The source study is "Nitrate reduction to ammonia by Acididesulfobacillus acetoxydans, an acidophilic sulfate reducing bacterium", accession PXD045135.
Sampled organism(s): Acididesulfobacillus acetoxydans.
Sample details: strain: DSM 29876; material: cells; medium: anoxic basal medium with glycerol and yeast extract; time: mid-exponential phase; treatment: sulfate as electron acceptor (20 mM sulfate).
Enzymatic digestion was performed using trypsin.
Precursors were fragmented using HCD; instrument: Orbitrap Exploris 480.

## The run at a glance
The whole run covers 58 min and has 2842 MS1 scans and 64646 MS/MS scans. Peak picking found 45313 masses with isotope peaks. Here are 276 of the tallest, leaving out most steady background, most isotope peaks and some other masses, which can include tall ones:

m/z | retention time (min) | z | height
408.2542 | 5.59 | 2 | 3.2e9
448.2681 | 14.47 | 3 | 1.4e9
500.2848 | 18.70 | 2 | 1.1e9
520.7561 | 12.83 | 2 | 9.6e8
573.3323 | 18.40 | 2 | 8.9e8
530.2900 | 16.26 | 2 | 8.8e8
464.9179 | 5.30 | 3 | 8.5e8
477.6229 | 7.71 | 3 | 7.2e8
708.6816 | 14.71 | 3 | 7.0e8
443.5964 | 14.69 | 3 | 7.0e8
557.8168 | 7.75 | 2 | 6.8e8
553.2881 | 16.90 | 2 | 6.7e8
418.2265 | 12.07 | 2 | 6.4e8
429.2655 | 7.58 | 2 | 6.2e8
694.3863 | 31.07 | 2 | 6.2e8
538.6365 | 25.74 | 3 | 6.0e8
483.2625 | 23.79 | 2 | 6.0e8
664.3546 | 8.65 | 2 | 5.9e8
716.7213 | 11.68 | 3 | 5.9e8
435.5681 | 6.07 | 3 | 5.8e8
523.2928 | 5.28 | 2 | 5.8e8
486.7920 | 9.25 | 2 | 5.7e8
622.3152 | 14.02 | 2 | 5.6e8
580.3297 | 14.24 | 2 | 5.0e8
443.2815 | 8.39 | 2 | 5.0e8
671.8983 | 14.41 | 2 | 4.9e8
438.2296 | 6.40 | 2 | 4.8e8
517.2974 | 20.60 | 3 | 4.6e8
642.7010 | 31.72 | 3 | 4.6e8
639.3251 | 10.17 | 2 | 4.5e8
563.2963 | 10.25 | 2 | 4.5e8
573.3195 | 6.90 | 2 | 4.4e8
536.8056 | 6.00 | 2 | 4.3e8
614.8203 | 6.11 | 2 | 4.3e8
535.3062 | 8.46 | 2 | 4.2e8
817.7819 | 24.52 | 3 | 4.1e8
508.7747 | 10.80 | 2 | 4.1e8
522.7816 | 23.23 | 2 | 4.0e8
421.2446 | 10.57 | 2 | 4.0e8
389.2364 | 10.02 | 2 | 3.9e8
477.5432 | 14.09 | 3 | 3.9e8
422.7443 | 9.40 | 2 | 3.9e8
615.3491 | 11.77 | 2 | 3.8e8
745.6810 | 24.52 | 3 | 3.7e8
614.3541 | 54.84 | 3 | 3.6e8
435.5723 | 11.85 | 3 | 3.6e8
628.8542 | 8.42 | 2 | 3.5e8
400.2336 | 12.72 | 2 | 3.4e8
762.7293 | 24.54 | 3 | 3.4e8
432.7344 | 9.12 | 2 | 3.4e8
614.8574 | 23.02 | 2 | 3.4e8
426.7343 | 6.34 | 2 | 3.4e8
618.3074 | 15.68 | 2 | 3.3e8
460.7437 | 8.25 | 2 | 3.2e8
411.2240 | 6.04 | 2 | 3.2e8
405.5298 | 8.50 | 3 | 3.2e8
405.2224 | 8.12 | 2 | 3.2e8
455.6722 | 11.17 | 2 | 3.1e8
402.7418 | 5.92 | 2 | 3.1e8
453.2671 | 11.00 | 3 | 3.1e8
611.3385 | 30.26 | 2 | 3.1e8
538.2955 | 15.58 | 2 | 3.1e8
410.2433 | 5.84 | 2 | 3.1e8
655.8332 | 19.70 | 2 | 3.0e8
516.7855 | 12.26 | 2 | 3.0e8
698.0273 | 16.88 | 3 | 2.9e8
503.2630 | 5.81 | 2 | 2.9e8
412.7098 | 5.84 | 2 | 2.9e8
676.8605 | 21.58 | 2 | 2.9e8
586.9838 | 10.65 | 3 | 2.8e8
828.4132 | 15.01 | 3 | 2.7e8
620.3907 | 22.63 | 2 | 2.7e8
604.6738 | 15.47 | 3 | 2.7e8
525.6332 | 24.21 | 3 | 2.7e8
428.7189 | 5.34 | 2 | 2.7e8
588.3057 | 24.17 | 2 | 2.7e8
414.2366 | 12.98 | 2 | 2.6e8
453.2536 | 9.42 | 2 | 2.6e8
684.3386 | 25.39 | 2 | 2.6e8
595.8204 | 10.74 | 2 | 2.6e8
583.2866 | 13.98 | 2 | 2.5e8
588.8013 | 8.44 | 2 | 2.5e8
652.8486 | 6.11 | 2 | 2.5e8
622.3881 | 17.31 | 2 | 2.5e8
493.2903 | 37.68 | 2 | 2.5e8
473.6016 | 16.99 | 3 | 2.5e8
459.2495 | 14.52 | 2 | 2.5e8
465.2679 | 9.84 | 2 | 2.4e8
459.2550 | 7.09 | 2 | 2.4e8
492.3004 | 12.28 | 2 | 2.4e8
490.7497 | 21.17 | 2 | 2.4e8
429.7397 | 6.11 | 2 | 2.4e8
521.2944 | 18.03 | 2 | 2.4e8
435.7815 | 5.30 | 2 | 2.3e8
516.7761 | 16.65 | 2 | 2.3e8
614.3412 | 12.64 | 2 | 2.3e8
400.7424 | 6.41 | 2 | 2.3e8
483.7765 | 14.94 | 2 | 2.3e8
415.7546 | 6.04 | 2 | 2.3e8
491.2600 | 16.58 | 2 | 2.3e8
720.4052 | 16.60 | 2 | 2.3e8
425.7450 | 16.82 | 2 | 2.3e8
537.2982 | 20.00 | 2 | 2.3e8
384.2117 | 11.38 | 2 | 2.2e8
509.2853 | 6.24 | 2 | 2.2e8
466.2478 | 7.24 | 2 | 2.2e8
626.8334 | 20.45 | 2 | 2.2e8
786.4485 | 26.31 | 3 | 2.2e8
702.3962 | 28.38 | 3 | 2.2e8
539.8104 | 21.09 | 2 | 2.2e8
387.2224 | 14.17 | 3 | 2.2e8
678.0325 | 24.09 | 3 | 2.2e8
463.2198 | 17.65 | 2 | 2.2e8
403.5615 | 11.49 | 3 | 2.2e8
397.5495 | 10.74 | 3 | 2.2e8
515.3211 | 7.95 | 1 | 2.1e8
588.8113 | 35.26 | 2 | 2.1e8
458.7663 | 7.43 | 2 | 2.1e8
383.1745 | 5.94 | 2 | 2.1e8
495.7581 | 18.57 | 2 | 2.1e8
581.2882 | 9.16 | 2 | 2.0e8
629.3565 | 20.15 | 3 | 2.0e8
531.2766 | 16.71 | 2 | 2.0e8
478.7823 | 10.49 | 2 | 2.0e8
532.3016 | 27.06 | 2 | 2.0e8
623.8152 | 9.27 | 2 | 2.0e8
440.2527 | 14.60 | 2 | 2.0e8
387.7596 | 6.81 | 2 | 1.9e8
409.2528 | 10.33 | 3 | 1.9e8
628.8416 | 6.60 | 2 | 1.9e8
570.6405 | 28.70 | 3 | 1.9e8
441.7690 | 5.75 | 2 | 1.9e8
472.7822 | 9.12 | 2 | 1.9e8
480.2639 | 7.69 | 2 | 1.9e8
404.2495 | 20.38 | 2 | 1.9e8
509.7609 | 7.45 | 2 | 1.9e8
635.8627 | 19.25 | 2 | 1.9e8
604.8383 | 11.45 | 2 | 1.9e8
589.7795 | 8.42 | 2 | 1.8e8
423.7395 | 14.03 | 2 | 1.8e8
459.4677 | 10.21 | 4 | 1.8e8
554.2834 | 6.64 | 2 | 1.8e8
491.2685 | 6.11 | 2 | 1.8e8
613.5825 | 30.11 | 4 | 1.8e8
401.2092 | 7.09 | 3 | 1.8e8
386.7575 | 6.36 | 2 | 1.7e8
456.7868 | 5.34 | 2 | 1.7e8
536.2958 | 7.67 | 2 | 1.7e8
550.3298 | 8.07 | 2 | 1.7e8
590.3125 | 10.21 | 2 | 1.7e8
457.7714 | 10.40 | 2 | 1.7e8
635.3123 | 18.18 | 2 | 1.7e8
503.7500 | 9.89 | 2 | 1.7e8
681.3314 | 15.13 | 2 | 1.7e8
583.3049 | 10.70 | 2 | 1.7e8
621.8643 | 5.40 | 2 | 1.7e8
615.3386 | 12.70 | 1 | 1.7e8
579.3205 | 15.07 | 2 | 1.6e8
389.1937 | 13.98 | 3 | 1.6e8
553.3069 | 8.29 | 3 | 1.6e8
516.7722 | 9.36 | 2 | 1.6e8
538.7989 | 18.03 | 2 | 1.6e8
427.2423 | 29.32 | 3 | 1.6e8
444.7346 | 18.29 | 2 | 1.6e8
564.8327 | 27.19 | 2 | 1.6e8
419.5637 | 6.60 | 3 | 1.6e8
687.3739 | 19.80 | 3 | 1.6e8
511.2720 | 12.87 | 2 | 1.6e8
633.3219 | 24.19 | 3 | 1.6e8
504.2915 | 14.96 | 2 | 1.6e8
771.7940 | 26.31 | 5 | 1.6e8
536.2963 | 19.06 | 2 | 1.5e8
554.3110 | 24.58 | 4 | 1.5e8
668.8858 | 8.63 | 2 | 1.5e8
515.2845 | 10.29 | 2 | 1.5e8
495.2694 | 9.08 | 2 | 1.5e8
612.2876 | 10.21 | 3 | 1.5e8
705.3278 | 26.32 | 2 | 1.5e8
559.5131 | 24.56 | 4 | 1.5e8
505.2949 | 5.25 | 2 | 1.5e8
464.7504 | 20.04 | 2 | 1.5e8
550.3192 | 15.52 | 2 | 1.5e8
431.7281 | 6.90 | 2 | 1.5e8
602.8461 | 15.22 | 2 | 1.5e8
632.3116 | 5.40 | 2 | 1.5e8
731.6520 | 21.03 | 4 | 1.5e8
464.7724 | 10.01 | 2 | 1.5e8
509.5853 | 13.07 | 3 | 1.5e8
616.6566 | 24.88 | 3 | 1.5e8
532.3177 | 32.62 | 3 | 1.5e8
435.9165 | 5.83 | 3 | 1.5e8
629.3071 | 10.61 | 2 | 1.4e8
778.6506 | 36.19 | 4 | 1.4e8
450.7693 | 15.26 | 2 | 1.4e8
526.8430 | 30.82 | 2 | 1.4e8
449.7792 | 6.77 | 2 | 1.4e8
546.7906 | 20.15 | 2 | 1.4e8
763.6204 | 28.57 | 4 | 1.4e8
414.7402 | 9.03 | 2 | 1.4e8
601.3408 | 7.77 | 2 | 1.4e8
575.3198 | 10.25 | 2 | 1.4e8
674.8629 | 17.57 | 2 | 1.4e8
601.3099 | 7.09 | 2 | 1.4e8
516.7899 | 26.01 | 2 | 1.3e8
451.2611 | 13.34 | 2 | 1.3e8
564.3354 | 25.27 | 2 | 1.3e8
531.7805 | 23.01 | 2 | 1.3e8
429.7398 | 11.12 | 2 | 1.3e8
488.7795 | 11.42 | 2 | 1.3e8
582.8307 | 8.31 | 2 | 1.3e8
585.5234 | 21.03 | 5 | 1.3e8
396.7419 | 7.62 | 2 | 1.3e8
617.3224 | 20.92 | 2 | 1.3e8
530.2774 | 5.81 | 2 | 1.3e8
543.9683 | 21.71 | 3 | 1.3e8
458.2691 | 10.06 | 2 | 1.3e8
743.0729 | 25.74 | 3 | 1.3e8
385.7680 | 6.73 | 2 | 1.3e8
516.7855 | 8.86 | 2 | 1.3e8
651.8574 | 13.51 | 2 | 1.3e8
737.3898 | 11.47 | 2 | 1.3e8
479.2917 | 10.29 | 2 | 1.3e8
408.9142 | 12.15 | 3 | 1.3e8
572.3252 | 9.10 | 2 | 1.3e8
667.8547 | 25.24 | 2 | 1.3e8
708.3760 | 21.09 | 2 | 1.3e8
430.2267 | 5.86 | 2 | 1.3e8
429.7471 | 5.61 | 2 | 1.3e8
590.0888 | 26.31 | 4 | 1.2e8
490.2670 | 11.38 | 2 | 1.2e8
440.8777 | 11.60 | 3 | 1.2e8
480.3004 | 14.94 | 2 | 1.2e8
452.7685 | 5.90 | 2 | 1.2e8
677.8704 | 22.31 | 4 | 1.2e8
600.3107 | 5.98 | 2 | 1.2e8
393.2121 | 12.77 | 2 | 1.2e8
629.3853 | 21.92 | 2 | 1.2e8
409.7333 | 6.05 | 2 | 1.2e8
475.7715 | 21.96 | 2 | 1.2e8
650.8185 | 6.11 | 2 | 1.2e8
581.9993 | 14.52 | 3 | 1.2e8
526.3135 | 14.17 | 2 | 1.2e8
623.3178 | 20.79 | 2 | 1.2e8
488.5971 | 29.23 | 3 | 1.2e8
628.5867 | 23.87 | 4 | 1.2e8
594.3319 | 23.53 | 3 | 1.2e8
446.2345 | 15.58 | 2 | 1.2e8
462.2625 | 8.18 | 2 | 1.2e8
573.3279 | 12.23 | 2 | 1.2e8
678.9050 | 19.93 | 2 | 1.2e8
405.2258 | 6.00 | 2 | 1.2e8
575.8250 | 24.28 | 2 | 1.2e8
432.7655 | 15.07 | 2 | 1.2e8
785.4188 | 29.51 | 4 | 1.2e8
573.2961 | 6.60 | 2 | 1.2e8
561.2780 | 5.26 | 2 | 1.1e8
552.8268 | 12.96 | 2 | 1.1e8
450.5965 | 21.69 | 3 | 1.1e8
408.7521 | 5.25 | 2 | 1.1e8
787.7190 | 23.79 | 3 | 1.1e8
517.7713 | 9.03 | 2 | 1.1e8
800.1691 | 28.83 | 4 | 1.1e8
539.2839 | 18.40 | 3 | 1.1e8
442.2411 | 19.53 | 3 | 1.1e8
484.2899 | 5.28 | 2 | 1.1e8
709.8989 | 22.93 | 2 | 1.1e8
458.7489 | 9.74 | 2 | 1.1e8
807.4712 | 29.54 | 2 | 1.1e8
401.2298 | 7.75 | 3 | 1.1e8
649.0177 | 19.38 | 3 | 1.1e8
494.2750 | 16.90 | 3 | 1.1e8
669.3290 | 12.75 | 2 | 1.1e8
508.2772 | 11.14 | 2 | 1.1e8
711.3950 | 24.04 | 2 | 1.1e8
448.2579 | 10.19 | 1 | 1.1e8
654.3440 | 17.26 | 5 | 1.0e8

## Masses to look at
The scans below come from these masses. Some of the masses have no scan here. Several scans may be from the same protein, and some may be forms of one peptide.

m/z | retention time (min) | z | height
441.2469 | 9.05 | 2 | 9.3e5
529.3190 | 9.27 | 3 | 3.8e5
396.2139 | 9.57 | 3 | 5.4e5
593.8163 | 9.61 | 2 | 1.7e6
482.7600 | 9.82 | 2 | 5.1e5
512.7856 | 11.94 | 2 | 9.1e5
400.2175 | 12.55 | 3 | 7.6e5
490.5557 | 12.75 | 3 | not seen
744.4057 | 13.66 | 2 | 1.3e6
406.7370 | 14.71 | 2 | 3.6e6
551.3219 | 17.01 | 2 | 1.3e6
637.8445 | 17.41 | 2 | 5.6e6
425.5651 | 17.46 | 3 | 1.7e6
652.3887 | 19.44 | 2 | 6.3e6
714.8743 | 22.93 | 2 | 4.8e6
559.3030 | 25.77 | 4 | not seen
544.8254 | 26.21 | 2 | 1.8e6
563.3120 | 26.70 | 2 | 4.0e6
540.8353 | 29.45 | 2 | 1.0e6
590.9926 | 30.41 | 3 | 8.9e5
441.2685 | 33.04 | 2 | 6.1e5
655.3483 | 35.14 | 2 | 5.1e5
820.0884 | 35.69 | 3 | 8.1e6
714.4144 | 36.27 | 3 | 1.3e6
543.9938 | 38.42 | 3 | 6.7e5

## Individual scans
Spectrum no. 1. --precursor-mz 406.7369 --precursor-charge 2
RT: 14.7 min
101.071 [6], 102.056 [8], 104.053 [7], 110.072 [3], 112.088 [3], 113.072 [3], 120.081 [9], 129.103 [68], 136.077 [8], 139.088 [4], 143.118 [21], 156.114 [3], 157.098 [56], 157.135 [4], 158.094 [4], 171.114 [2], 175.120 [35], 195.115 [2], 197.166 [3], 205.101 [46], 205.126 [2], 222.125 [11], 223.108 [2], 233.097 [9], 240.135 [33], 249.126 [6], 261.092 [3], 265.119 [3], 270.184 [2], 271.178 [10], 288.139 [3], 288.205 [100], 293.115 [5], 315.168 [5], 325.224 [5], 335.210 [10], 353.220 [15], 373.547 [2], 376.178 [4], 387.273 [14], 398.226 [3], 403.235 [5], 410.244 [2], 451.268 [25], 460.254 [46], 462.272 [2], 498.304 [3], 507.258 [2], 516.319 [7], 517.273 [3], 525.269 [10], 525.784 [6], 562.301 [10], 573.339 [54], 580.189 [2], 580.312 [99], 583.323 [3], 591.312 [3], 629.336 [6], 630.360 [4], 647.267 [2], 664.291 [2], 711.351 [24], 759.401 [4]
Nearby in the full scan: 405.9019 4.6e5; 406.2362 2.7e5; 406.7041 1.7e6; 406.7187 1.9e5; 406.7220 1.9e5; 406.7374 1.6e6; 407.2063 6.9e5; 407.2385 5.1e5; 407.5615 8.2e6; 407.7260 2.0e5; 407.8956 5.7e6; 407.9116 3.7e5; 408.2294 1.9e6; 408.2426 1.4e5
Possible identities:
- (pyro)-QKLGDLR | secure, 99%
Protein: Glycine--tRNA ligase beta subunit (glyS, A0A8S0VYY1)
Annotation: y1+ (175.120), y2+ (288.205), y3+ (403.235), y4+ (460.254), y5+ (573.339), b2+ (240.135), b3+ (353.220), b4+ (410.244), b5+ (525.269), y1-NH3+ (158.094), y2-NH3+ (271.178), b2-H2O+ (222.125), b2-NH3+ (223.108), b3-H2O+ (335.210), b5-H2O+ (507.258), a3+ (325.224), p-NH3++ (398.226), imm. Q (101.071), imm. R-NH3 (112.088)
Likely co-fragmented peptide: GIKYENEVIR, 3+, precursor 407.56. Ions: b2+ (171.114), y3+ (387.273), b4+ (462.272), y4+ (516.319), b5+ (591.312), y5+ (630.360), y6+ (759.401)

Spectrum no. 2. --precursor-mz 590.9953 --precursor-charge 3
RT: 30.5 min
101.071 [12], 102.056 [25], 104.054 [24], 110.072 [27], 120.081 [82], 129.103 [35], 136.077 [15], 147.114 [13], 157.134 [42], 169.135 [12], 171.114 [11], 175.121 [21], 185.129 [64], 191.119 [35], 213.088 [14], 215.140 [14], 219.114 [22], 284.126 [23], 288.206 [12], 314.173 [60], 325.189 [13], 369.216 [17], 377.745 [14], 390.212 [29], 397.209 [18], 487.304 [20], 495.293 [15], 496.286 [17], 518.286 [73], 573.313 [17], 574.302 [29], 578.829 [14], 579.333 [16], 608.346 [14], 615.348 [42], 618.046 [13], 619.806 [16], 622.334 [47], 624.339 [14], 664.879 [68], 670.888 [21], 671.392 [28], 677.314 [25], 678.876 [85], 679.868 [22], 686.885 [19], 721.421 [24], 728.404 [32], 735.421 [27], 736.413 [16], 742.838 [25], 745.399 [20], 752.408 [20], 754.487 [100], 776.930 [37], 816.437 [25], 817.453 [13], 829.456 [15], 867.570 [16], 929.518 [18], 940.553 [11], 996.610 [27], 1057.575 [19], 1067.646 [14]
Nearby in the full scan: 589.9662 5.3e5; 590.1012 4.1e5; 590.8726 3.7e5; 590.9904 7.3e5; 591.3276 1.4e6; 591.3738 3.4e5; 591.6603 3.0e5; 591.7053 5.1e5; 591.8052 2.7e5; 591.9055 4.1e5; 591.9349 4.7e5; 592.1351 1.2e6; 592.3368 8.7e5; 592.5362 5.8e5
Possible identities:
- FAPDALVQLADQARQK | secure, 99%
Protein: Glycine--tRNA ligase beta subunit (glyS, A0A8S0VYY1)
Annotation: y1+ (147.114), y6+ (745.399), y7+ (816.437), y8+ (929.518), y9+ (1057.575), y10++ (578.829), y12++ (670.888), y13++ (728.404), y14++ (776.930), y14+++ (518.286), b2+ (219.114), y1-H2O+ (129.103), a2+ (191.119), imm. Q (101.071), imm. F (120.081), y10++ isotope (579.333), y12++ isotope (671.392)

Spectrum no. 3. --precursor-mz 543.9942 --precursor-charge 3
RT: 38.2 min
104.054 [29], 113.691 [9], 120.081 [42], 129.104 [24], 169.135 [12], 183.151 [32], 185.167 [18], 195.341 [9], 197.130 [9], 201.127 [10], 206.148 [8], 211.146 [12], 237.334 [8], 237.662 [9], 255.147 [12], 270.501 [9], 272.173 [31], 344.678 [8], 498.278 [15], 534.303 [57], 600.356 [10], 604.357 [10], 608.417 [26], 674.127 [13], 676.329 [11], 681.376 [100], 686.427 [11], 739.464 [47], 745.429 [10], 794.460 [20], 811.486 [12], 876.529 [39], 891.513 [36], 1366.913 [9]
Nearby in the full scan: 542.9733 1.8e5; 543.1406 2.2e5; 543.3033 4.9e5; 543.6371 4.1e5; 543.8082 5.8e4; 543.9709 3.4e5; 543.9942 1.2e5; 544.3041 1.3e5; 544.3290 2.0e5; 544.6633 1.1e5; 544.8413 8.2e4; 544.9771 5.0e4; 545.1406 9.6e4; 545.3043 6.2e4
Possible identities:
- KLPVLGMPIFYVPR | probable, 90%
Protein: FemABX peptidyl transferase family profile (DEACI_0382, A0A8S0Y1P3)
Annotation: y2+ (272.173), y4+ (534.303), y5+ (681.376), y6+ (794.460), y7+ (891.513), b6+ (608.417), b7+ (739.464), y2-NH3+ (255.147), b4-NH3++ (211.146), int(PV-CO) (169.135), int(PV) (197.130), int(PVLGM) (498.278), imm. M (104.054), imm. F (120.081)

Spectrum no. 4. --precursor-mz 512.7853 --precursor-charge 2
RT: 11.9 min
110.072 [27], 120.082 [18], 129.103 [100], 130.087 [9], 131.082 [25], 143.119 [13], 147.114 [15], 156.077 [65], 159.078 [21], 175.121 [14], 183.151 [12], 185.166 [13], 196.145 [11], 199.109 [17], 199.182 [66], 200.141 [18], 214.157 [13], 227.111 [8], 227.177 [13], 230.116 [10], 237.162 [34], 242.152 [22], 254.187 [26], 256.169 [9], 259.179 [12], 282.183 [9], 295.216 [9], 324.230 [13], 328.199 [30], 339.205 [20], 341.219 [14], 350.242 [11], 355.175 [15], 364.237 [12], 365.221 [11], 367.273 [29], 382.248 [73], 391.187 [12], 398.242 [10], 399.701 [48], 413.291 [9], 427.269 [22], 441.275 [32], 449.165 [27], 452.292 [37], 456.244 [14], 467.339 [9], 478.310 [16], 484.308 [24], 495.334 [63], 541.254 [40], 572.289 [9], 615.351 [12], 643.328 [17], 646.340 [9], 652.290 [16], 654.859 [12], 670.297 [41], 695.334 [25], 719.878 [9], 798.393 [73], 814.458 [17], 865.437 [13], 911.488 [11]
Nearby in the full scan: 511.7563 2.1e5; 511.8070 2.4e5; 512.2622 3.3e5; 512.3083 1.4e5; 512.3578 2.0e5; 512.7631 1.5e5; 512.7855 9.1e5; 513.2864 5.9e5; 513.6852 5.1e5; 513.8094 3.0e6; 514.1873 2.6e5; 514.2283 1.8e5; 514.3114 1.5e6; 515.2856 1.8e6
Possible identities:
- IIKEWGAAH | secure, 99%
Protein: Deoxyribose-phosphate aldolase (deoC, A0A8S0WXD7)
Annotation: y1+ (156.077), y2+ (227.111), y4+ (355.175), y5+ (541.254), y6+ (670.297), y7+ (798.393), y7++ (399.701), y8+ (911.488), y8++ (456.244), b2+ (227.177), b4+ (484.308), y6-H2O+ (652.290), y7-NH3++ (391.187), a2+ (199.182), imm. H (110.072)

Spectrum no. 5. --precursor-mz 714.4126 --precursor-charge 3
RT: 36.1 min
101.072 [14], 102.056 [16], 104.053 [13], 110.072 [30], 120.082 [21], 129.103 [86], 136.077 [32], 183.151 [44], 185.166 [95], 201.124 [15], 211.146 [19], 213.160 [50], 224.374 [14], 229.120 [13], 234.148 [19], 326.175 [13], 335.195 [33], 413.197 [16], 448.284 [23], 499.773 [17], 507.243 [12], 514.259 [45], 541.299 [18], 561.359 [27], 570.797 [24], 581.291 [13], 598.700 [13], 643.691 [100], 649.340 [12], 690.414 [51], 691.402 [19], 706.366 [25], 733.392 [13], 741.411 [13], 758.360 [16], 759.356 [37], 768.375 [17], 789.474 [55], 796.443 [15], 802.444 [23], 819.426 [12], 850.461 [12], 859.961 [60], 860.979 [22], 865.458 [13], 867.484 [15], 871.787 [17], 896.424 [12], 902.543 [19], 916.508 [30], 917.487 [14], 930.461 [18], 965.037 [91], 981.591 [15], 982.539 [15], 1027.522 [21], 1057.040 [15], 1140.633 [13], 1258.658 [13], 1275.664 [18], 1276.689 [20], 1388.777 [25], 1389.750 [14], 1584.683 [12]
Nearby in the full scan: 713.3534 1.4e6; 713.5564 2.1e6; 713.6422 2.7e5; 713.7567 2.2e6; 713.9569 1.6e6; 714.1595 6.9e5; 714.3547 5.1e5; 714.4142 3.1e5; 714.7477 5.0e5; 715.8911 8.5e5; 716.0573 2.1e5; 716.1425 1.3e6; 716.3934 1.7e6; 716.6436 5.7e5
Possible identities:
- IVPLDSKLSNGDIVEILTSK | secure, 99%
Protein: GTP diphosphokinase (DEACI_2374, A0A8S0XXG4)
Annotation: y2+ (234.148), y3+ (335.195), y4+ (448.284), y5+ (561.359), y6+ (690.414), y7+ (789.474), y8+ (902.543), y12+ (1275.664), y13+ (1388.777), y15++ (802.444), y16++ (859.961), y17++ (916.508), y18++ (965.037), y18+++ (643.691), b2+ (213.160), y1-H2O+ (129.103), y12-NH3+ (1258.658), a2+ (185.166), int(PLD) (326.175), int(PLDSK) (541.299), imm. E (102.056)

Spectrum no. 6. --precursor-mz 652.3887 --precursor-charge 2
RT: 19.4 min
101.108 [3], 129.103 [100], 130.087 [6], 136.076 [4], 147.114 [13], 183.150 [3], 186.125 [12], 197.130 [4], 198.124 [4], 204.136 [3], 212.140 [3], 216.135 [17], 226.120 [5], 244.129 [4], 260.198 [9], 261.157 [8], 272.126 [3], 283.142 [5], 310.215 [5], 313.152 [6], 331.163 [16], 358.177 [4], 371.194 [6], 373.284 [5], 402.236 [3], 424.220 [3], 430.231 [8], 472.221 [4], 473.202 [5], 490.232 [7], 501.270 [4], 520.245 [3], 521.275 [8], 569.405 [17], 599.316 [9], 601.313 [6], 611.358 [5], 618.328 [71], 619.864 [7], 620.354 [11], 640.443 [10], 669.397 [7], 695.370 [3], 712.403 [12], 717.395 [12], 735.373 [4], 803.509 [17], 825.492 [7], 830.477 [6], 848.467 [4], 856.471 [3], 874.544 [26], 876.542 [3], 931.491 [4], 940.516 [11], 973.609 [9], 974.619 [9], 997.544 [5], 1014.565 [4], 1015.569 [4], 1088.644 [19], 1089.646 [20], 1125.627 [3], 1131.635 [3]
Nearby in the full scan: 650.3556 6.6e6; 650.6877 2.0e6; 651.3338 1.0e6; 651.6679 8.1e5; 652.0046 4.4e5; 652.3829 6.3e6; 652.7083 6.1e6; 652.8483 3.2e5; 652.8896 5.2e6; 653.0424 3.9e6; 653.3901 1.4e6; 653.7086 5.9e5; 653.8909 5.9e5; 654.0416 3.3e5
Possible identities:
- SKDVAYAPVILK | secure, 99%
Protein: Uncharacterized protein (DEACI_2579, A0A8S0VXM3)
Annotation: y1+ (147.114), y2+ (260.198), y3+ (373.284), y5+ (569.405), y6+ (640.443), y7+ (803.509), y8+ (874.544), y9+ (973.609), y10+ (1088.644), b2+ (216.135), b3+ (331.163), b4+ (430.231), b5+ (501.270), b7+ (735.373), b9+ (931.491), y1-H2O+ (129.103), y1-NH3+ (130.087), b2-H2O+ (198.124), b3-H2O+ (313.152), a4+ (402.236), int(PVI) (310.215), imm. K (101.108), imm. Y (136.076), y9+ isotope (974.619), y10+ isotope (1089.646)
Likely co-fragmented peptide: KVQQDIIDGKIVPPYNK, 3+, precursor 652.37. Ions: y2+ (261.157), y3+ (424.220), y4+ (521.275), b5+ (599.316), y5+ (618.328), b6+ (712.403), y6+ (717.395), b7+ (825.492), y7+ (830.477), b8+ (940.516), b10+ (1125.627)

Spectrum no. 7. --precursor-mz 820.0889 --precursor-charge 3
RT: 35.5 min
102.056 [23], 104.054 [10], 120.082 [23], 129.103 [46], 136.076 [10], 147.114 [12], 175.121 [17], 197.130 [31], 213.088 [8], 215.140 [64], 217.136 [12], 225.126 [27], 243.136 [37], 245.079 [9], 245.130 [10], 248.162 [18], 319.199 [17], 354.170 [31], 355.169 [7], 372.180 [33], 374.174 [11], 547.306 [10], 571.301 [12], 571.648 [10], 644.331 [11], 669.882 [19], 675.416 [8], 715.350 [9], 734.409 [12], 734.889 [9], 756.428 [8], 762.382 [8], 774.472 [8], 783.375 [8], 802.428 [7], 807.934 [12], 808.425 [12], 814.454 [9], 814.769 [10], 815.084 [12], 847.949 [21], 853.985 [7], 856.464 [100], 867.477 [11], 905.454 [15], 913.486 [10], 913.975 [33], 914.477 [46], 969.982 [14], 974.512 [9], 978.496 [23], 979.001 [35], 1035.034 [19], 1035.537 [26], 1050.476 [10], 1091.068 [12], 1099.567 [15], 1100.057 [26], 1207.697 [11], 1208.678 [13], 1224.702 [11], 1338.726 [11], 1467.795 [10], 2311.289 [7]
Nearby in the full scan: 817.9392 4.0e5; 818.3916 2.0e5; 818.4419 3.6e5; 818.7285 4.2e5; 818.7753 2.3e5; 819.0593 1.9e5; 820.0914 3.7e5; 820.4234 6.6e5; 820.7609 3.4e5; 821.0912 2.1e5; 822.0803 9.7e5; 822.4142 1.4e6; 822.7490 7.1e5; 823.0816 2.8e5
Possible identities: not identified

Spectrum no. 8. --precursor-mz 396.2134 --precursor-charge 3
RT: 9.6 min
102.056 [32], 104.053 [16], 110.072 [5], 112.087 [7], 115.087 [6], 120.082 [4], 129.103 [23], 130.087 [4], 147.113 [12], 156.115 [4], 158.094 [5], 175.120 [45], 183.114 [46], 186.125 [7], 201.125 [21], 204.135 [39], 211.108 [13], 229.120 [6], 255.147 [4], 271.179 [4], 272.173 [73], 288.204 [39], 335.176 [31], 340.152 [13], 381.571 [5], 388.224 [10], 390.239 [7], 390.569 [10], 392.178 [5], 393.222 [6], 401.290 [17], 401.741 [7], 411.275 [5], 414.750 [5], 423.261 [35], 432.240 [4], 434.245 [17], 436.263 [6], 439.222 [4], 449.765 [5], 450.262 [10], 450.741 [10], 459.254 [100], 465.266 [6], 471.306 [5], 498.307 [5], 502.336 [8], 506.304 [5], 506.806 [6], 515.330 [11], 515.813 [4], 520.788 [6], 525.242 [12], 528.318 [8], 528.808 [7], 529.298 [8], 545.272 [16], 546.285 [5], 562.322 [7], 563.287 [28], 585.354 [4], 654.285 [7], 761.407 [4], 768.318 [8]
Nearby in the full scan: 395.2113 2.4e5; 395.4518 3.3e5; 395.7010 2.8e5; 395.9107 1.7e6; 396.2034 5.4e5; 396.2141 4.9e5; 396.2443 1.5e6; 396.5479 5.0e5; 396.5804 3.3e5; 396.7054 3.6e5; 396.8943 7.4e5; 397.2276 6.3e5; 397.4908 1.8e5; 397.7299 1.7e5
Possible identities:
- EQREENILR | secure, 99%
Protein: GTP diphosphokinase (DEACI_2374, A0A8S0XXG4)
Annotation: y1+ (175.120), y2+ (288.204), y3+ (401.290), y4+ (515.330), y7++ (465.266), y8++ (529.298), y1-NH3+ (158.094), y2-NH3+ (271.179), y4-NH3+ (498.307), y8-NH3++ (520.788), b4-H2O+ (525.242), b5-H2O+ (654.285), a1+ (102.056), imm. R-NH3 (112.087)

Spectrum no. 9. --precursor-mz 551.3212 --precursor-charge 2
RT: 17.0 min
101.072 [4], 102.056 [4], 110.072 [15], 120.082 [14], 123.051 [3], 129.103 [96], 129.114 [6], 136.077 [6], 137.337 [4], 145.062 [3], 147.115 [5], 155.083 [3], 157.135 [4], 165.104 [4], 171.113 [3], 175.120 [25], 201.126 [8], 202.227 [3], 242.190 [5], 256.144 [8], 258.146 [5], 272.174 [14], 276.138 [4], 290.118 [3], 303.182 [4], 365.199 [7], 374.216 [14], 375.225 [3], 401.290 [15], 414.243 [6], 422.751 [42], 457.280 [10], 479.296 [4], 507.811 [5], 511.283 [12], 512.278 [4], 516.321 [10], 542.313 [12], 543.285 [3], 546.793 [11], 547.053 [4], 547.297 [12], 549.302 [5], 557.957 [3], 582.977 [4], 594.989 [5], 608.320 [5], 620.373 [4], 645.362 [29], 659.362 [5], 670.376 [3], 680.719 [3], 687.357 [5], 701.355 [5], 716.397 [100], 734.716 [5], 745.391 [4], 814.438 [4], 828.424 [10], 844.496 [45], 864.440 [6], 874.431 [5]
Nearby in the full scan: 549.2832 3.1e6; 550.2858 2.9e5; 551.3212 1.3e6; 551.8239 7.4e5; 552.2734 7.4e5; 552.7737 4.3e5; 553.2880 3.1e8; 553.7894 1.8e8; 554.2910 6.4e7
Possible identities:
- SGIKAEDLIR | secure, 99%
Protein: tRNA uridine 5-carboxymethylaminomethyl modification enzyme MnmG (mnmG, A0A8S0XAH6)
Annotation: y1+ (175.120), y3+ (401.290), y4+ (516.321), y5+ (645.362), y6+ (716.397), y7+ (844.496), y7++ (422.751), y8++ (479.296), y9++ (507.811), b2+ (145.062), b3+ (258.146), b5+ (457.280), b7+ (701.355), b8+ (814.438), y7-NH3++ (414.243), p-H2O++ (542.313), int(GI) (171.113), int(IK) (242.190), imm. E (102.056), imm. R (129.114)

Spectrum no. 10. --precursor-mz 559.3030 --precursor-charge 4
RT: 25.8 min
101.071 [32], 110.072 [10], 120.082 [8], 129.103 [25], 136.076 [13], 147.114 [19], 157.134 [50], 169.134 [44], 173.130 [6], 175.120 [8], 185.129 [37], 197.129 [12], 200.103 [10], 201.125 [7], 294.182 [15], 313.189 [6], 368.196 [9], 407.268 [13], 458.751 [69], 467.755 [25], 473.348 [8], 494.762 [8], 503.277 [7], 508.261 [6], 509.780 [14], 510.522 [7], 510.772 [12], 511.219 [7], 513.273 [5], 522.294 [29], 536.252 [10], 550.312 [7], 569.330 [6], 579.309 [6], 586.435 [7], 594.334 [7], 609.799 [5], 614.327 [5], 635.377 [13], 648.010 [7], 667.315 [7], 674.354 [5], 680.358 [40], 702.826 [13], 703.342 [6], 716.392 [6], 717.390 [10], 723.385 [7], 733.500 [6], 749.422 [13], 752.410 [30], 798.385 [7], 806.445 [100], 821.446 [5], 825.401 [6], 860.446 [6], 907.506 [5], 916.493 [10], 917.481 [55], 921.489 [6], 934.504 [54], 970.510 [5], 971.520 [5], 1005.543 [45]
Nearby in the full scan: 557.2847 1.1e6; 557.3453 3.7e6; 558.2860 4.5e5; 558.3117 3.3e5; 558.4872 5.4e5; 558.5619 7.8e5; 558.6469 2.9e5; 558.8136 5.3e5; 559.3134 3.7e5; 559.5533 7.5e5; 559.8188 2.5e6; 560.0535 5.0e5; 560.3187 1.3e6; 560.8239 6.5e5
Possible identities:
- RFTTYEKYEDAPFLVVKK | probable, 90%
Protein: Transcriptional repressor NrdR (nrdR, A0A8S0WEE0)
Annotation: y1+ (147.114), y4+ (473.348), y5+ (586.435), y6+ (733.500), b6+ (798.385), b9++ (609.799), b10++ (667.315), b11++ (702.826), y1-H2O+ (129.103), y7-NH3++ (407.268), imm. F (120.082), imm. Y (136.076)
Likely co-fragmented peptide: LAQGNIDLFK, 2+, precursor 559.82. Ions: b2+ (185.129), y2+ (294.182), b3+ (313.189), y4+ (522.294), y5+ (635.377), y6+ (749.422), y7+ (806.445), y8+ (934.504), y9+ (1005.543)

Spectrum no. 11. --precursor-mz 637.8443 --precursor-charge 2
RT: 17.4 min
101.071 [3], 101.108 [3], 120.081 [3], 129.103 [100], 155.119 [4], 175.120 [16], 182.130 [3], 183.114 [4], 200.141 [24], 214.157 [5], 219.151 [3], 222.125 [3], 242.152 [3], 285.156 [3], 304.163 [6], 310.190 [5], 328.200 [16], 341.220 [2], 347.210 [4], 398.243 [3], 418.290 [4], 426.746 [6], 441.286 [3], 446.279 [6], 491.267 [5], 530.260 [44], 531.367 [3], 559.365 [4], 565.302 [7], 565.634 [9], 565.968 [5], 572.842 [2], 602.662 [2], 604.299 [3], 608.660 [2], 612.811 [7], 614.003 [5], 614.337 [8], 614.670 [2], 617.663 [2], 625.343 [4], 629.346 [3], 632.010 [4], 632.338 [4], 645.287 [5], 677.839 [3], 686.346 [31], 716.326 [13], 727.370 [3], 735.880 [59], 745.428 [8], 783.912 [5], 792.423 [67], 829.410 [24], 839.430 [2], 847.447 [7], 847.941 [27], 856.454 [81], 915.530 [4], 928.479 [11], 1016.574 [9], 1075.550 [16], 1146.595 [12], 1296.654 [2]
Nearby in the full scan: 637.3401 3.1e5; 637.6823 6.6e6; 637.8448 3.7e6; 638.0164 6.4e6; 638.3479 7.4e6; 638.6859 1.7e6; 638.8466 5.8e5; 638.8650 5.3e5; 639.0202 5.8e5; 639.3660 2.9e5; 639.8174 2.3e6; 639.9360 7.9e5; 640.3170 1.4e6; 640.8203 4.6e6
Possible identities:
- KAFVLADPEER | secure, 99%
Protein: Glycine--tRNA ligase beta subunit (glyS, A0A8S0VYY1)
Annotation: y1+ (175.120), y2+ (304.163), y4+ (530.260), y5+ (645.287), y6+ (716.326), y7+ (829.410), y8+ (928.479), y9+ (1075.550), y10+ (1146.595), b2+ (200.141), b3+ (347.210), b4+ (446.279), b5+ (559.365), b7+ (745.428), b2-H2O+ (182.130), b2-NH3+ (183.114), a1+ (101.108), a5+ (531.367), imm. F (120.081)

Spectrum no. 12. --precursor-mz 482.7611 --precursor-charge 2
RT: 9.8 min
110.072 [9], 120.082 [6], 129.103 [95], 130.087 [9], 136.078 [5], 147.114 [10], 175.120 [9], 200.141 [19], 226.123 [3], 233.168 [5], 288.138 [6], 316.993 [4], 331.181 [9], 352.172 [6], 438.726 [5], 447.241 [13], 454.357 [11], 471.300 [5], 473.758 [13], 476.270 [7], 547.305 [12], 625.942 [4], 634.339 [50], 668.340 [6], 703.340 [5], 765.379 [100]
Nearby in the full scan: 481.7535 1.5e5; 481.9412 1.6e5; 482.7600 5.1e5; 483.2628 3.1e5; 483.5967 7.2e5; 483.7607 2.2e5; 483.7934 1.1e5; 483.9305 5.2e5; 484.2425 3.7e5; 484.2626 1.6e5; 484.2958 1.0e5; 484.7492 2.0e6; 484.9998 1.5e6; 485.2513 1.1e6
Possible identities:
- AKMSAGMLR | secure, 99%
Protein: Transcriptional repressor NrdR (nrdR, A0A8S0WEE0)
Annotation: y1+ (175.120), y4+ (476.270), y5+ (547.305), y6+ (634.339), y7+ (765.379), y8++ (447.241), b2+ (200.141), b3+ (331.181), y8-NH3++ (438.726), p-H2O++ (473.758)

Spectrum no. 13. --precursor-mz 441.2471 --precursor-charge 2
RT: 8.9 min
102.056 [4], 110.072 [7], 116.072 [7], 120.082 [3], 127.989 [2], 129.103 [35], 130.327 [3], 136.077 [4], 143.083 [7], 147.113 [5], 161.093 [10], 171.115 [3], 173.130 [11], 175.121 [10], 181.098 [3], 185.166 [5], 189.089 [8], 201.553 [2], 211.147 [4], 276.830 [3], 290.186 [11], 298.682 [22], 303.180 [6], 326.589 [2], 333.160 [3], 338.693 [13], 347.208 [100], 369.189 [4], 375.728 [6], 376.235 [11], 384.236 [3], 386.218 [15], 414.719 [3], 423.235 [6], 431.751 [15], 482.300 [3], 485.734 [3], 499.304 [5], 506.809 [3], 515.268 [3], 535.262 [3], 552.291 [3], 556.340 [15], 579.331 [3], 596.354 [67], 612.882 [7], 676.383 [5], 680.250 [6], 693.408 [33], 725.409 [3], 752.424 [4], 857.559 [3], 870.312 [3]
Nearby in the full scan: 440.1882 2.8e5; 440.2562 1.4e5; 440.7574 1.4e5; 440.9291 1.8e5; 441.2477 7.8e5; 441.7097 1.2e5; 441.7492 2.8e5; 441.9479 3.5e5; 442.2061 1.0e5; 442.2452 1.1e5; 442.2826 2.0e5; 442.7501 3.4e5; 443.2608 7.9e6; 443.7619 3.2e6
Possible identities:
- STPPLPRN | secure, 98%
Protein: ATPase associated with various cellular activities AAA 3 (DEACI_1641, A0A8S0W2T7)
Annotation: y3+ (386.218), y4+ (499.304), y5+ (596.354), y5++ (298.682), y6+ (693.408), y6++ (347.208), b2+ (189.089), y3-NH3+ (369.189), y5-NH3+ (579.331), y6-NH3+ (676.383), y6-NH3++ (338.693), a2+ (161.093), int(PL) (211.147)

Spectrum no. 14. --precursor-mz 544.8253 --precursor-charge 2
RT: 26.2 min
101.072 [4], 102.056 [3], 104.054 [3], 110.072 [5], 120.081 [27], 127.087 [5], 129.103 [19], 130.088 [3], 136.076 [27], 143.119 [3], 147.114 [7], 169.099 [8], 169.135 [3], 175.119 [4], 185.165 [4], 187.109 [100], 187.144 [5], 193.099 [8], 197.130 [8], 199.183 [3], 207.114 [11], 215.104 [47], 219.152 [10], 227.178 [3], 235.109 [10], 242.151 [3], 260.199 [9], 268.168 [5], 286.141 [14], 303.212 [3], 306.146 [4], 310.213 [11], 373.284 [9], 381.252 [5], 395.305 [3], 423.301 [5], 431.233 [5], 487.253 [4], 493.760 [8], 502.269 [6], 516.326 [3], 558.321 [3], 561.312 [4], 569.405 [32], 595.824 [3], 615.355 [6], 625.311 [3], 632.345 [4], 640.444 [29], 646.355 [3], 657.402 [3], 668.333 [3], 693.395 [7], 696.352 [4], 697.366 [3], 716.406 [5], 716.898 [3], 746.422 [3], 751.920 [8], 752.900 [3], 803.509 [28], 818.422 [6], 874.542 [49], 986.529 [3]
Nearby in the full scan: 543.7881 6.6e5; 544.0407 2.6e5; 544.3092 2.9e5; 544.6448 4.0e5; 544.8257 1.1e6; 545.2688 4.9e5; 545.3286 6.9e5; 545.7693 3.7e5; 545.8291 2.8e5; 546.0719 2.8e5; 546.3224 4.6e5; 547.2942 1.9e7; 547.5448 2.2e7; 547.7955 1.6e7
Relative to scan 6, the neutral mass is about 215.13 Da lighter. Recurring here: that scan's y1+, y2+, y3+, y5+, y6+, y7+ and y8+. Moved by the same mass: that scan's b4+ to 215.104 (b2+ here), b5+ to 286.141 (b3+ here).
Possible identities:
- DVAYAPVILK | secure, 99%
Protein: Uncharacterized protein (DEACI_2579, A0A8S0VXM3)
Annotation: y1+ (147.114), y2+ (260.199), y3+ (373.284), y5+ (569.405), y6+ (640.444), y7+ (803.509), y8+ (874.542), b2+ (215.104), b3+ (286.141), y1-H2O+ (129.103), y1-NH3+ (130.088), a2+ (187.109), int(AP) (169.099), int(PV-CO) (169.135), int(PV) (197.130), int(IL-CO) (199.183), int(AY-CO) (207.114), int(IL) (227.178), int(AY) (235.109), int(APV) (268.168), int(AYA) (306.146), int(PVI) (310.213), int(APVI) (381.252), int(PVIL) (423.301), int(YAPV) (431.233), imm. Y (136.076)

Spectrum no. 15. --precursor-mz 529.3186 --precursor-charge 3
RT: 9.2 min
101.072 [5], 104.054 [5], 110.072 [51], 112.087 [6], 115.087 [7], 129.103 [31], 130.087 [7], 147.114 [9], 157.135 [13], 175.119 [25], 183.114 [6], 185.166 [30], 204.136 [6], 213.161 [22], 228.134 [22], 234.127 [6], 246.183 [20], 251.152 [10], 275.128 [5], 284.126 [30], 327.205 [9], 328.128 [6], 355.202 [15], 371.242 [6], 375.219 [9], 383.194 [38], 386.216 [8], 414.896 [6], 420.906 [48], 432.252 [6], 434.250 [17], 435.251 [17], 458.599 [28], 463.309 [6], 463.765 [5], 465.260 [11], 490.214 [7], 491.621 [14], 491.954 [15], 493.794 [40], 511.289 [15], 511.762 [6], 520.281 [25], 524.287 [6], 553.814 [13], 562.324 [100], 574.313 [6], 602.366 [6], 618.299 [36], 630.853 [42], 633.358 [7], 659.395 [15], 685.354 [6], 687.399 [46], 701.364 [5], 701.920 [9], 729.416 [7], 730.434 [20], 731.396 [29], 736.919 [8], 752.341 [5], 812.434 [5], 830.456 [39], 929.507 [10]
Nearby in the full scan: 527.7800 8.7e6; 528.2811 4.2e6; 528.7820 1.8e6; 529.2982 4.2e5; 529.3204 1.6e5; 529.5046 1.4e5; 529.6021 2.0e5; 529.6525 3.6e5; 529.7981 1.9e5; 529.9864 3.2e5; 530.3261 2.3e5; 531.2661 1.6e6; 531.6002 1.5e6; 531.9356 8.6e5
Possible identities:
- IVIHHSASPTVLRR | secure, 99%
Protein: Animal peptidoglycan recognition proteins homologous to Bacteriophage T3 lysozyme (DEACI_2075, A0A8S0VYL6)
Annotation: y1+ (175.119), y6++ (371.242), y9++ (493.794), y10++ (562.324), y11++ (630.853), y11+++ (420.906), y12+++ (458.599), y13+++ (491.621), b2+ (213.161), b4+ (463.309), b6+ (687.399), y10-NH3++ (553.814), a2+ (185.166), imm. H (110.072), imm. R-NH3 (112.087), y13+++ isotope (491.954)

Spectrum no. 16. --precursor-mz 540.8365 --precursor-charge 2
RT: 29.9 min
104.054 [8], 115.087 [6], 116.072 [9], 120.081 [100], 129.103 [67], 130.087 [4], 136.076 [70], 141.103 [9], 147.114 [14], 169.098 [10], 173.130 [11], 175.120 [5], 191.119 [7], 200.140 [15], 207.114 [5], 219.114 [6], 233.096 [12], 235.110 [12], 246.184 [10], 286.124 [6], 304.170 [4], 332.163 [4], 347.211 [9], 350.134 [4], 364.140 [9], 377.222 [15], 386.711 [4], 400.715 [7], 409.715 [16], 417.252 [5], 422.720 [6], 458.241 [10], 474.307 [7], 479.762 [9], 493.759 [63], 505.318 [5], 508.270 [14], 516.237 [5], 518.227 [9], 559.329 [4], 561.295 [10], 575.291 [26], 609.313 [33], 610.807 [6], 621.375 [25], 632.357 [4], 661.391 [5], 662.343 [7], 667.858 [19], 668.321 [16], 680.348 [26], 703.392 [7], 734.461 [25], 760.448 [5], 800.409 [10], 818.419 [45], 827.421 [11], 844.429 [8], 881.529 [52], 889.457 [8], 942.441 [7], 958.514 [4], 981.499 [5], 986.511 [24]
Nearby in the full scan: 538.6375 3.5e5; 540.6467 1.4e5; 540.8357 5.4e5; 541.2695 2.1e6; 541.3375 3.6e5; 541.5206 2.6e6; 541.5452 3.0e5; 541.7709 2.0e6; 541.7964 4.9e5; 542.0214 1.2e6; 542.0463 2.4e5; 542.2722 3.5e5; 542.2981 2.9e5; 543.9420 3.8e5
Possible identities:
- AKFLFVLSR | secure, 99%
Protein: DsrE protein (DEACI_2431, A0A8S0VXC0)
Annotation: y1+ (175.120), y4+ (474.307), y5+ (621.375), y6+ (734.461), y7+ (881.529), y8++ (505.318), b2+ (200.140), b3+ (347.211), imm. F (120.081)
Likely co-fragmented peptide: AKRFEADPAYADFATMMVK, 4+, precursor 541.27. Ions: y1+ (147.114), y2+ (246.184), y3+ (377.222), y5+ (609.313), b5+ (632.357), y6+ (680.348), b6+ (703.392), b7+ (818.419), y7+ (827.421), b9+ (986.511)

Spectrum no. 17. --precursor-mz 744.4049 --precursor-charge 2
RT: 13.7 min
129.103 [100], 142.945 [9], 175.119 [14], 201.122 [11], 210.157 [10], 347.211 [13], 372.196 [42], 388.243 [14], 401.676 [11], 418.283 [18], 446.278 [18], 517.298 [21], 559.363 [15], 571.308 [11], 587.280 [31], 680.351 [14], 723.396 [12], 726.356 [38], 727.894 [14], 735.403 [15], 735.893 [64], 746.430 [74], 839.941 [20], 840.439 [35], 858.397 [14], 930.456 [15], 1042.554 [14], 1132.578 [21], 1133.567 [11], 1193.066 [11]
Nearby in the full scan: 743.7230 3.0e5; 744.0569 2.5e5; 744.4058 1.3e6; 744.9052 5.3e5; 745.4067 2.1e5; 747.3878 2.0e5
Against scan 11, the neutral mass is about 213.12 Da heavier. Recurring here: scan 11's b3+, b4+, b5+ and y1+. Moved by the same mass: that scan's y5+ to 858.397 (y7+ here).
Possible identities:
- KAFVLADPEERGR | secure, 99%
Protein: Glycine--tRNA ligase beta subunit (glyS, A0A8S0VYY1)
Annotation: y1+ (175.119), y3+ (388.243), y6++ (372.196), y7+ (858.397), y10++ (571.308), y12++ (680.351), b3+ (347.211), b4+ (446.278), b5+ (559.363), y6-NH3+ (726.356), a4+ (418.283), p-H2O++ (735.403), p-NH3++ (735.893)

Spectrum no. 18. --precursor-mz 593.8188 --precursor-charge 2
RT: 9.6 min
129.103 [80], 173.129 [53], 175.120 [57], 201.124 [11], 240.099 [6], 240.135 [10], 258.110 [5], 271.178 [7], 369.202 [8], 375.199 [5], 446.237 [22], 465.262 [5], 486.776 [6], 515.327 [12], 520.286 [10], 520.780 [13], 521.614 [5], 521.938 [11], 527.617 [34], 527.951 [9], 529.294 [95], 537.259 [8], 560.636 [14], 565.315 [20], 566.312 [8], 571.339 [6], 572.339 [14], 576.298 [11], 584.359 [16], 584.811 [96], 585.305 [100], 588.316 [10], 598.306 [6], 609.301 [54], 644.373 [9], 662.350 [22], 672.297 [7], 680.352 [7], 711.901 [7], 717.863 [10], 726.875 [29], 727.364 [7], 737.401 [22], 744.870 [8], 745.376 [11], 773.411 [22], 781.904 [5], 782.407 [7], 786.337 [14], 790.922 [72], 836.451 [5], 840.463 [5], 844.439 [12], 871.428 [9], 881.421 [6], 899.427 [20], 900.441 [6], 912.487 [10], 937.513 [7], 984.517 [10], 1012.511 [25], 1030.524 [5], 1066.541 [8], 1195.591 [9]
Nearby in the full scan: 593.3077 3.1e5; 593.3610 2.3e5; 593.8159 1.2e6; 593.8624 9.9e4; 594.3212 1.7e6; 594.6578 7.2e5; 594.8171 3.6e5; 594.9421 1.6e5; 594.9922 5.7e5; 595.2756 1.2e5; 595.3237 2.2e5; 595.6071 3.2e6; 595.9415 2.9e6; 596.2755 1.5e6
The same neutral mass as scan 8, at another charge and at about the same time. The peaks in common include scan 8's y1+, y4+, y7++ and y8++.
Possible identities:
- EQREENILR | secure, 99%
Protein: GTP diphosphokinase (DEACI_2374, A0A8S0XXG4)
Annotation: y1+ (175.120), y4+ (515.327), y5+ (644.373), y6+ (773.411), y7++ (465.262), y8++ (529.294), b2+ (258.110), b5+ (672.297), b6+ (786.337), b7+ (899.427), b8+ (1012.511), y2-NH3+ (271.178), y7-NH3+ (912.487), y8-H2O++ (520.286), y8-NH3++ (520.780), b2-H2O+ (240.099), b7-H2O+ (881.421), a7+ (871.428), a8+ (984.517), p-H2O++ (584.811), p-NH3++ (585.305)
Likely co-fragmented peptide: TVKEKEETVKYAAER, 3+, precursor 594.32. Ions: b2+ (201.124), y3+ (375.199), y4+ (446.237), y5+ (609.301), y6+ (737.401), b7+ (844.439), y8+ (937.513), y10+ (1195.591)

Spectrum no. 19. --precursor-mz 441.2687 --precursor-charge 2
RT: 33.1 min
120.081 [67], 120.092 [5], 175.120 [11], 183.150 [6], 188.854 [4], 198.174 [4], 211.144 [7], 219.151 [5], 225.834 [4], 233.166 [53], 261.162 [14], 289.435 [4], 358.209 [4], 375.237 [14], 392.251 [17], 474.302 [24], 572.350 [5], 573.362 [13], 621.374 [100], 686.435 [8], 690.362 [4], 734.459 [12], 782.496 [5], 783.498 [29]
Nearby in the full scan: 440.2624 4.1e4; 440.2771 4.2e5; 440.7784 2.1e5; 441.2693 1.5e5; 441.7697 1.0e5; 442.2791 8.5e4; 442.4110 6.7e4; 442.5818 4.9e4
Against scan 16, this peptide measures about 199.14 Da lighter. The peaks in common include scan 16's y1+, y4+, y5+ and y6+.
Possible identities:
- FLFVLSR | secure, 99%
Protein: DsrE protein (DEACI_2431, A0A8S0VXC0)
Annotation: y1+ (175.120), y3+ (375.237), y4+ (474.302), y5+ (621.374), y6+ (734.459), b2+ (261.162), y3-NH3+ (358.209), a2+ (233.166), imm. F (120.081)

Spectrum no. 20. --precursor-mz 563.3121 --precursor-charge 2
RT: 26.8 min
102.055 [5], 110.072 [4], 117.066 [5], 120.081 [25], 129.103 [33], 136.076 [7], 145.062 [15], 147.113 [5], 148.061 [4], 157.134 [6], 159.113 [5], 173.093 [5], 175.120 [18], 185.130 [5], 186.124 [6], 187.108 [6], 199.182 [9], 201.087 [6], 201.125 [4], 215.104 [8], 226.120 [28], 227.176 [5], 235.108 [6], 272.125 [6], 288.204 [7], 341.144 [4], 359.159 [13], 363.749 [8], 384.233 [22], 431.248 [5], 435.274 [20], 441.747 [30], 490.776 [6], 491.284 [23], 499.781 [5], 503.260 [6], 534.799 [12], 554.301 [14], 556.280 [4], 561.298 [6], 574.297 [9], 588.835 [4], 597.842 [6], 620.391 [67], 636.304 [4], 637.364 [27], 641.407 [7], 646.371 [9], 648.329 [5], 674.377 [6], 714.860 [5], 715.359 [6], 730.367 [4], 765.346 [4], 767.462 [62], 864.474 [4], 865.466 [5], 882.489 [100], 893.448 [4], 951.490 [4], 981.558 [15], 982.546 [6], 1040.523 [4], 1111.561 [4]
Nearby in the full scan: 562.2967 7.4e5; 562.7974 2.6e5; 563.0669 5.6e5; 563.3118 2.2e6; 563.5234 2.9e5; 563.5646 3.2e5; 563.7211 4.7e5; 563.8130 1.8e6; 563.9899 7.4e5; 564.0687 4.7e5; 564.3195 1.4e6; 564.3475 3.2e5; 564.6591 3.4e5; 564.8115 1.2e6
Possible identities:
- GSVDFGKFLR | secure, 99%
Protein: tRNA uridine 5-carboxymethylaminomethyl modification enzyme MnmG (mnmG, A0A8S0XAH6)
Annotation: y1+ (175.120), y2+ (288.204), y3+ (435.274), y5+ (620.391), y6+ (767.462), y6++ (384.233), y7+ (882.489), y7++ (441.747), y8+ (981.558), y8++ (491.284), y9++ (534.799), b2+ (145.062), b4+ (359.159), y7-H2O+ (864.474), y7-NH3+ (865.466), b3-H2O+ (226.120), b4-H2O+ (341.144), a2+ (117.066), p-H2O++ (554.301), int(SV-CO) (159.113), int(GK) (186.124), int(SV) (187.108), int(VD) (215.104), imm. F (120.081)

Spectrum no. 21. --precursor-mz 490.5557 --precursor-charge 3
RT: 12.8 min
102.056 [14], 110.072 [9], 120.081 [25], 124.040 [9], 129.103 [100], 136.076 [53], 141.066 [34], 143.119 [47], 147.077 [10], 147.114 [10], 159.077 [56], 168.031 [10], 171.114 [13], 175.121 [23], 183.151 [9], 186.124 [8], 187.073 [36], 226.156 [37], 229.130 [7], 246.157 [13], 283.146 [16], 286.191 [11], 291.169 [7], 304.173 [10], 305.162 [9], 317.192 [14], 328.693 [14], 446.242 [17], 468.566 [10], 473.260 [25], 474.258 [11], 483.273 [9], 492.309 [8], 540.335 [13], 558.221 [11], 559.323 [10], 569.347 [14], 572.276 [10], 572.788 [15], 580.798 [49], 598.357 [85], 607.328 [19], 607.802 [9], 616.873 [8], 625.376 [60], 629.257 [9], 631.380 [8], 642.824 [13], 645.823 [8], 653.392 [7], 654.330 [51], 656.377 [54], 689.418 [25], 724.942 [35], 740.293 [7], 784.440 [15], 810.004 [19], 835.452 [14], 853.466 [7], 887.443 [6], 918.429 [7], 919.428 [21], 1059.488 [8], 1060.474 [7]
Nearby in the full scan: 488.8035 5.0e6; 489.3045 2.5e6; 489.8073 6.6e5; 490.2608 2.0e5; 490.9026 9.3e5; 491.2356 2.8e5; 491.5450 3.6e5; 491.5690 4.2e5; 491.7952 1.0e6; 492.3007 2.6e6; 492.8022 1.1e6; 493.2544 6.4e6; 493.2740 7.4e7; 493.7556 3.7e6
Possible identities: unidentified

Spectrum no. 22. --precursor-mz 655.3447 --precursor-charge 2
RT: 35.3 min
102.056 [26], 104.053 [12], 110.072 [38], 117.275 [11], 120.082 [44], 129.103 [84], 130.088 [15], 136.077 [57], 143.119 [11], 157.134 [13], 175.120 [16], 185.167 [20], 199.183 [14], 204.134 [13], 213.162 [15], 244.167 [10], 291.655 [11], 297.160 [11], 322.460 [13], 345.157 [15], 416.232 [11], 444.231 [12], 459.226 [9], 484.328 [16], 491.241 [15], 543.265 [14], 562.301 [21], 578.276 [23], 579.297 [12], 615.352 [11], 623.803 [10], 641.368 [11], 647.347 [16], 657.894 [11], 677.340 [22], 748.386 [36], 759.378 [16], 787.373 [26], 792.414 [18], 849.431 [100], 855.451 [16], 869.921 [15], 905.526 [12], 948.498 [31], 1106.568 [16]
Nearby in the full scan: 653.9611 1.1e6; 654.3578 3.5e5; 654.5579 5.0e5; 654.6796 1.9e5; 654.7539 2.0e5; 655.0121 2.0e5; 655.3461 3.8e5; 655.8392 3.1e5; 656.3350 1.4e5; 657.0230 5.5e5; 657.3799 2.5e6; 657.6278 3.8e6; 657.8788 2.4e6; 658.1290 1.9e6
Possible identities: no peptide assigned

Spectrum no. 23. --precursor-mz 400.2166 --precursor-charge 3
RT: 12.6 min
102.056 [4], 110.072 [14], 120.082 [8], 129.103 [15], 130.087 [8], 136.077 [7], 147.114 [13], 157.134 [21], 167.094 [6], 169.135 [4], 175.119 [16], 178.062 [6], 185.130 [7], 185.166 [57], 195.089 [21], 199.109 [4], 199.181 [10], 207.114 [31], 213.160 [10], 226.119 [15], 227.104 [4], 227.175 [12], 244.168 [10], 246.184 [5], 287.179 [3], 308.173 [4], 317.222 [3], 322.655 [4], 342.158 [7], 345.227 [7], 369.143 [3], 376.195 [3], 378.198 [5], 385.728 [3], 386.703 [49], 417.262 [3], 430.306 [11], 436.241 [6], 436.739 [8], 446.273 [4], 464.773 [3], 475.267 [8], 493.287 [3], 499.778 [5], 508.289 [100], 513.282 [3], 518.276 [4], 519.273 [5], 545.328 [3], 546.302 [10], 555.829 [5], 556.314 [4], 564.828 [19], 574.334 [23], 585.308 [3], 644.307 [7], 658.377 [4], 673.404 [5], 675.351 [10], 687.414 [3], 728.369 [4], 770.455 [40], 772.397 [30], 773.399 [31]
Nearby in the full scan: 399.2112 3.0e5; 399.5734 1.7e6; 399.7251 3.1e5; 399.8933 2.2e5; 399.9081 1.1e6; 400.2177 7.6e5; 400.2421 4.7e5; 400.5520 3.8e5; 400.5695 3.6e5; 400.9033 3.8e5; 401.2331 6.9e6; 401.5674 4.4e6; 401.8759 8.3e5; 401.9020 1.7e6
Possible identities:
- SFGHPVGATGLR | secure, 99%
Protein: Non-specific lipid-transfer protein (DEACI_1866, A0A8S0VWT5)
Annotation: y1+ (175.119), y3+ (345.227), y4+ (446.273), y6+ (574.334), y7+ (673.404), y8+ (770.455), y8++ (385.728), y11++ (556.314), a2+ (207.114), int(FGH) (342.158), imm. H (110.072), imm. F (120.082)

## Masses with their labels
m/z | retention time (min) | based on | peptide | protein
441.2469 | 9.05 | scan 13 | STPPLPRN | ATPase associated with various cellular activities AAA 3 (A0A8S0W2T7)
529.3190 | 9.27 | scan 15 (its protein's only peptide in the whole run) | IVIHHSASPTVLRR | Animal peptidoglycan recognition proteins homologous to Bacteriophage T3 lysozyme (A0A8S0VYL6) (rests on one peptide)
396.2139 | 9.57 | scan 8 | EQREENILR | GTP diphosphokinase (A0A8S0XXG4)
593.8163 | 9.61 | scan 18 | EQREENILR | GTP diphosphokinase (A0A8S0XXG4)
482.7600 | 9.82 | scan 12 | AKMSAGMLR | nrdR
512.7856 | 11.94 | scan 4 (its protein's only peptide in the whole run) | IIKEWGAAH | deoC (rests on one peptide)
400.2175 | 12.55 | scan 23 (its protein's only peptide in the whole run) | SFGHPVGATGLR | Non-specific lipid-transfer protein (A0A8S0VWT5) (rests on one peptide)
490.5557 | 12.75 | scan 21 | not assigned | -
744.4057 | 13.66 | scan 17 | KAFVLADPEERGR | glyS
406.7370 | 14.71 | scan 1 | (pyro)-QKLGDLR | glyS
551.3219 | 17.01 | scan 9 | SGIKAEDLIR | mnmG
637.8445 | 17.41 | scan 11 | KAFVLADPEER | glyS
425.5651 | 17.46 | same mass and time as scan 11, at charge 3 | KAFVLADPEER | glyS
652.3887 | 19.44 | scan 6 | SKDVAYAPVILK | Uncharacterized protein (A0A8S0VXM3)
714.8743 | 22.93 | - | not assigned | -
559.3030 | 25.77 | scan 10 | RFTTYEKYEDAPFLVVKK | nrdR
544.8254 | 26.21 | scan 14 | DVAYAPVILK | Uncharacterized protein (A0A8S0VXM3)
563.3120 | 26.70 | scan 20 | GSVDFGKFLR | mnmG
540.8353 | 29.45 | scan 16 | AKFLFVLSR | DsrE protein (A0A8S0VXC0)
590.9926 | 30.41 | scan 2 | FAPDALVQLADQARQK | glyS
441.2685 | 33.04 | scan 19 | FLFVLSR | DsrE protein (A0A8S0VXC0)
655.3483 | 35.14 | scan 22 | not assigned | -
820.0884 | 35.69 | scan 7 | not assigned | -
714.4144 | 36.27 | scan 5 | IVPLDSKLSNGDIVEILTSK | GTP diphosphokinase (A0A8S0XXG4)
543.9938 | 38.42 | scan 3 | KLPVLGMPIFYVPR | FemABX peptidyl transferase family profile (A0A8S0Y1P3)

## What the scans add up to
- Scans 1, 2, 11 and 17: 4 peptides of Glycine--tRNA ligase beta subunit (glyS, A0A8S0VYY1). These scans cover residues 18-38 and 210-222 of its 700 residues.
- Scans 5, 8 and 18: 2 peptides of GTP diphosphokinase (DEACI_2374, A0A8S0XXG4). These scans cover residues 429-448 and 477-485 of its 722 residues.
- Scans 6 and 14: 2 peptides of Uncharacterized protein (DEACI_2579, A0A8S0VXM3). These scans cover residues 83-94 of its 154 residues.
- Scans 9 and 20: 2 peptides of tRNA uridine 5-carboxymethylaminomethyl modification enzyme MnmG (mnmG, A0A8S0XAH6). These scans cover residues 209-218 and 512-521 of its 637 residues.
- Scans 10 and 12: 2 peptides of Transcriptional repressor NrdR (nrdR, A0A8S0WEE0). These scans cover residues 37-54 and 64-72 of its 155 residues.
- Scans 16 and 19: 2 peptides of DsrE protein (DEACI_2431, A0A8S0VXC0). These scans cover residues 2-10 of its 118 residues.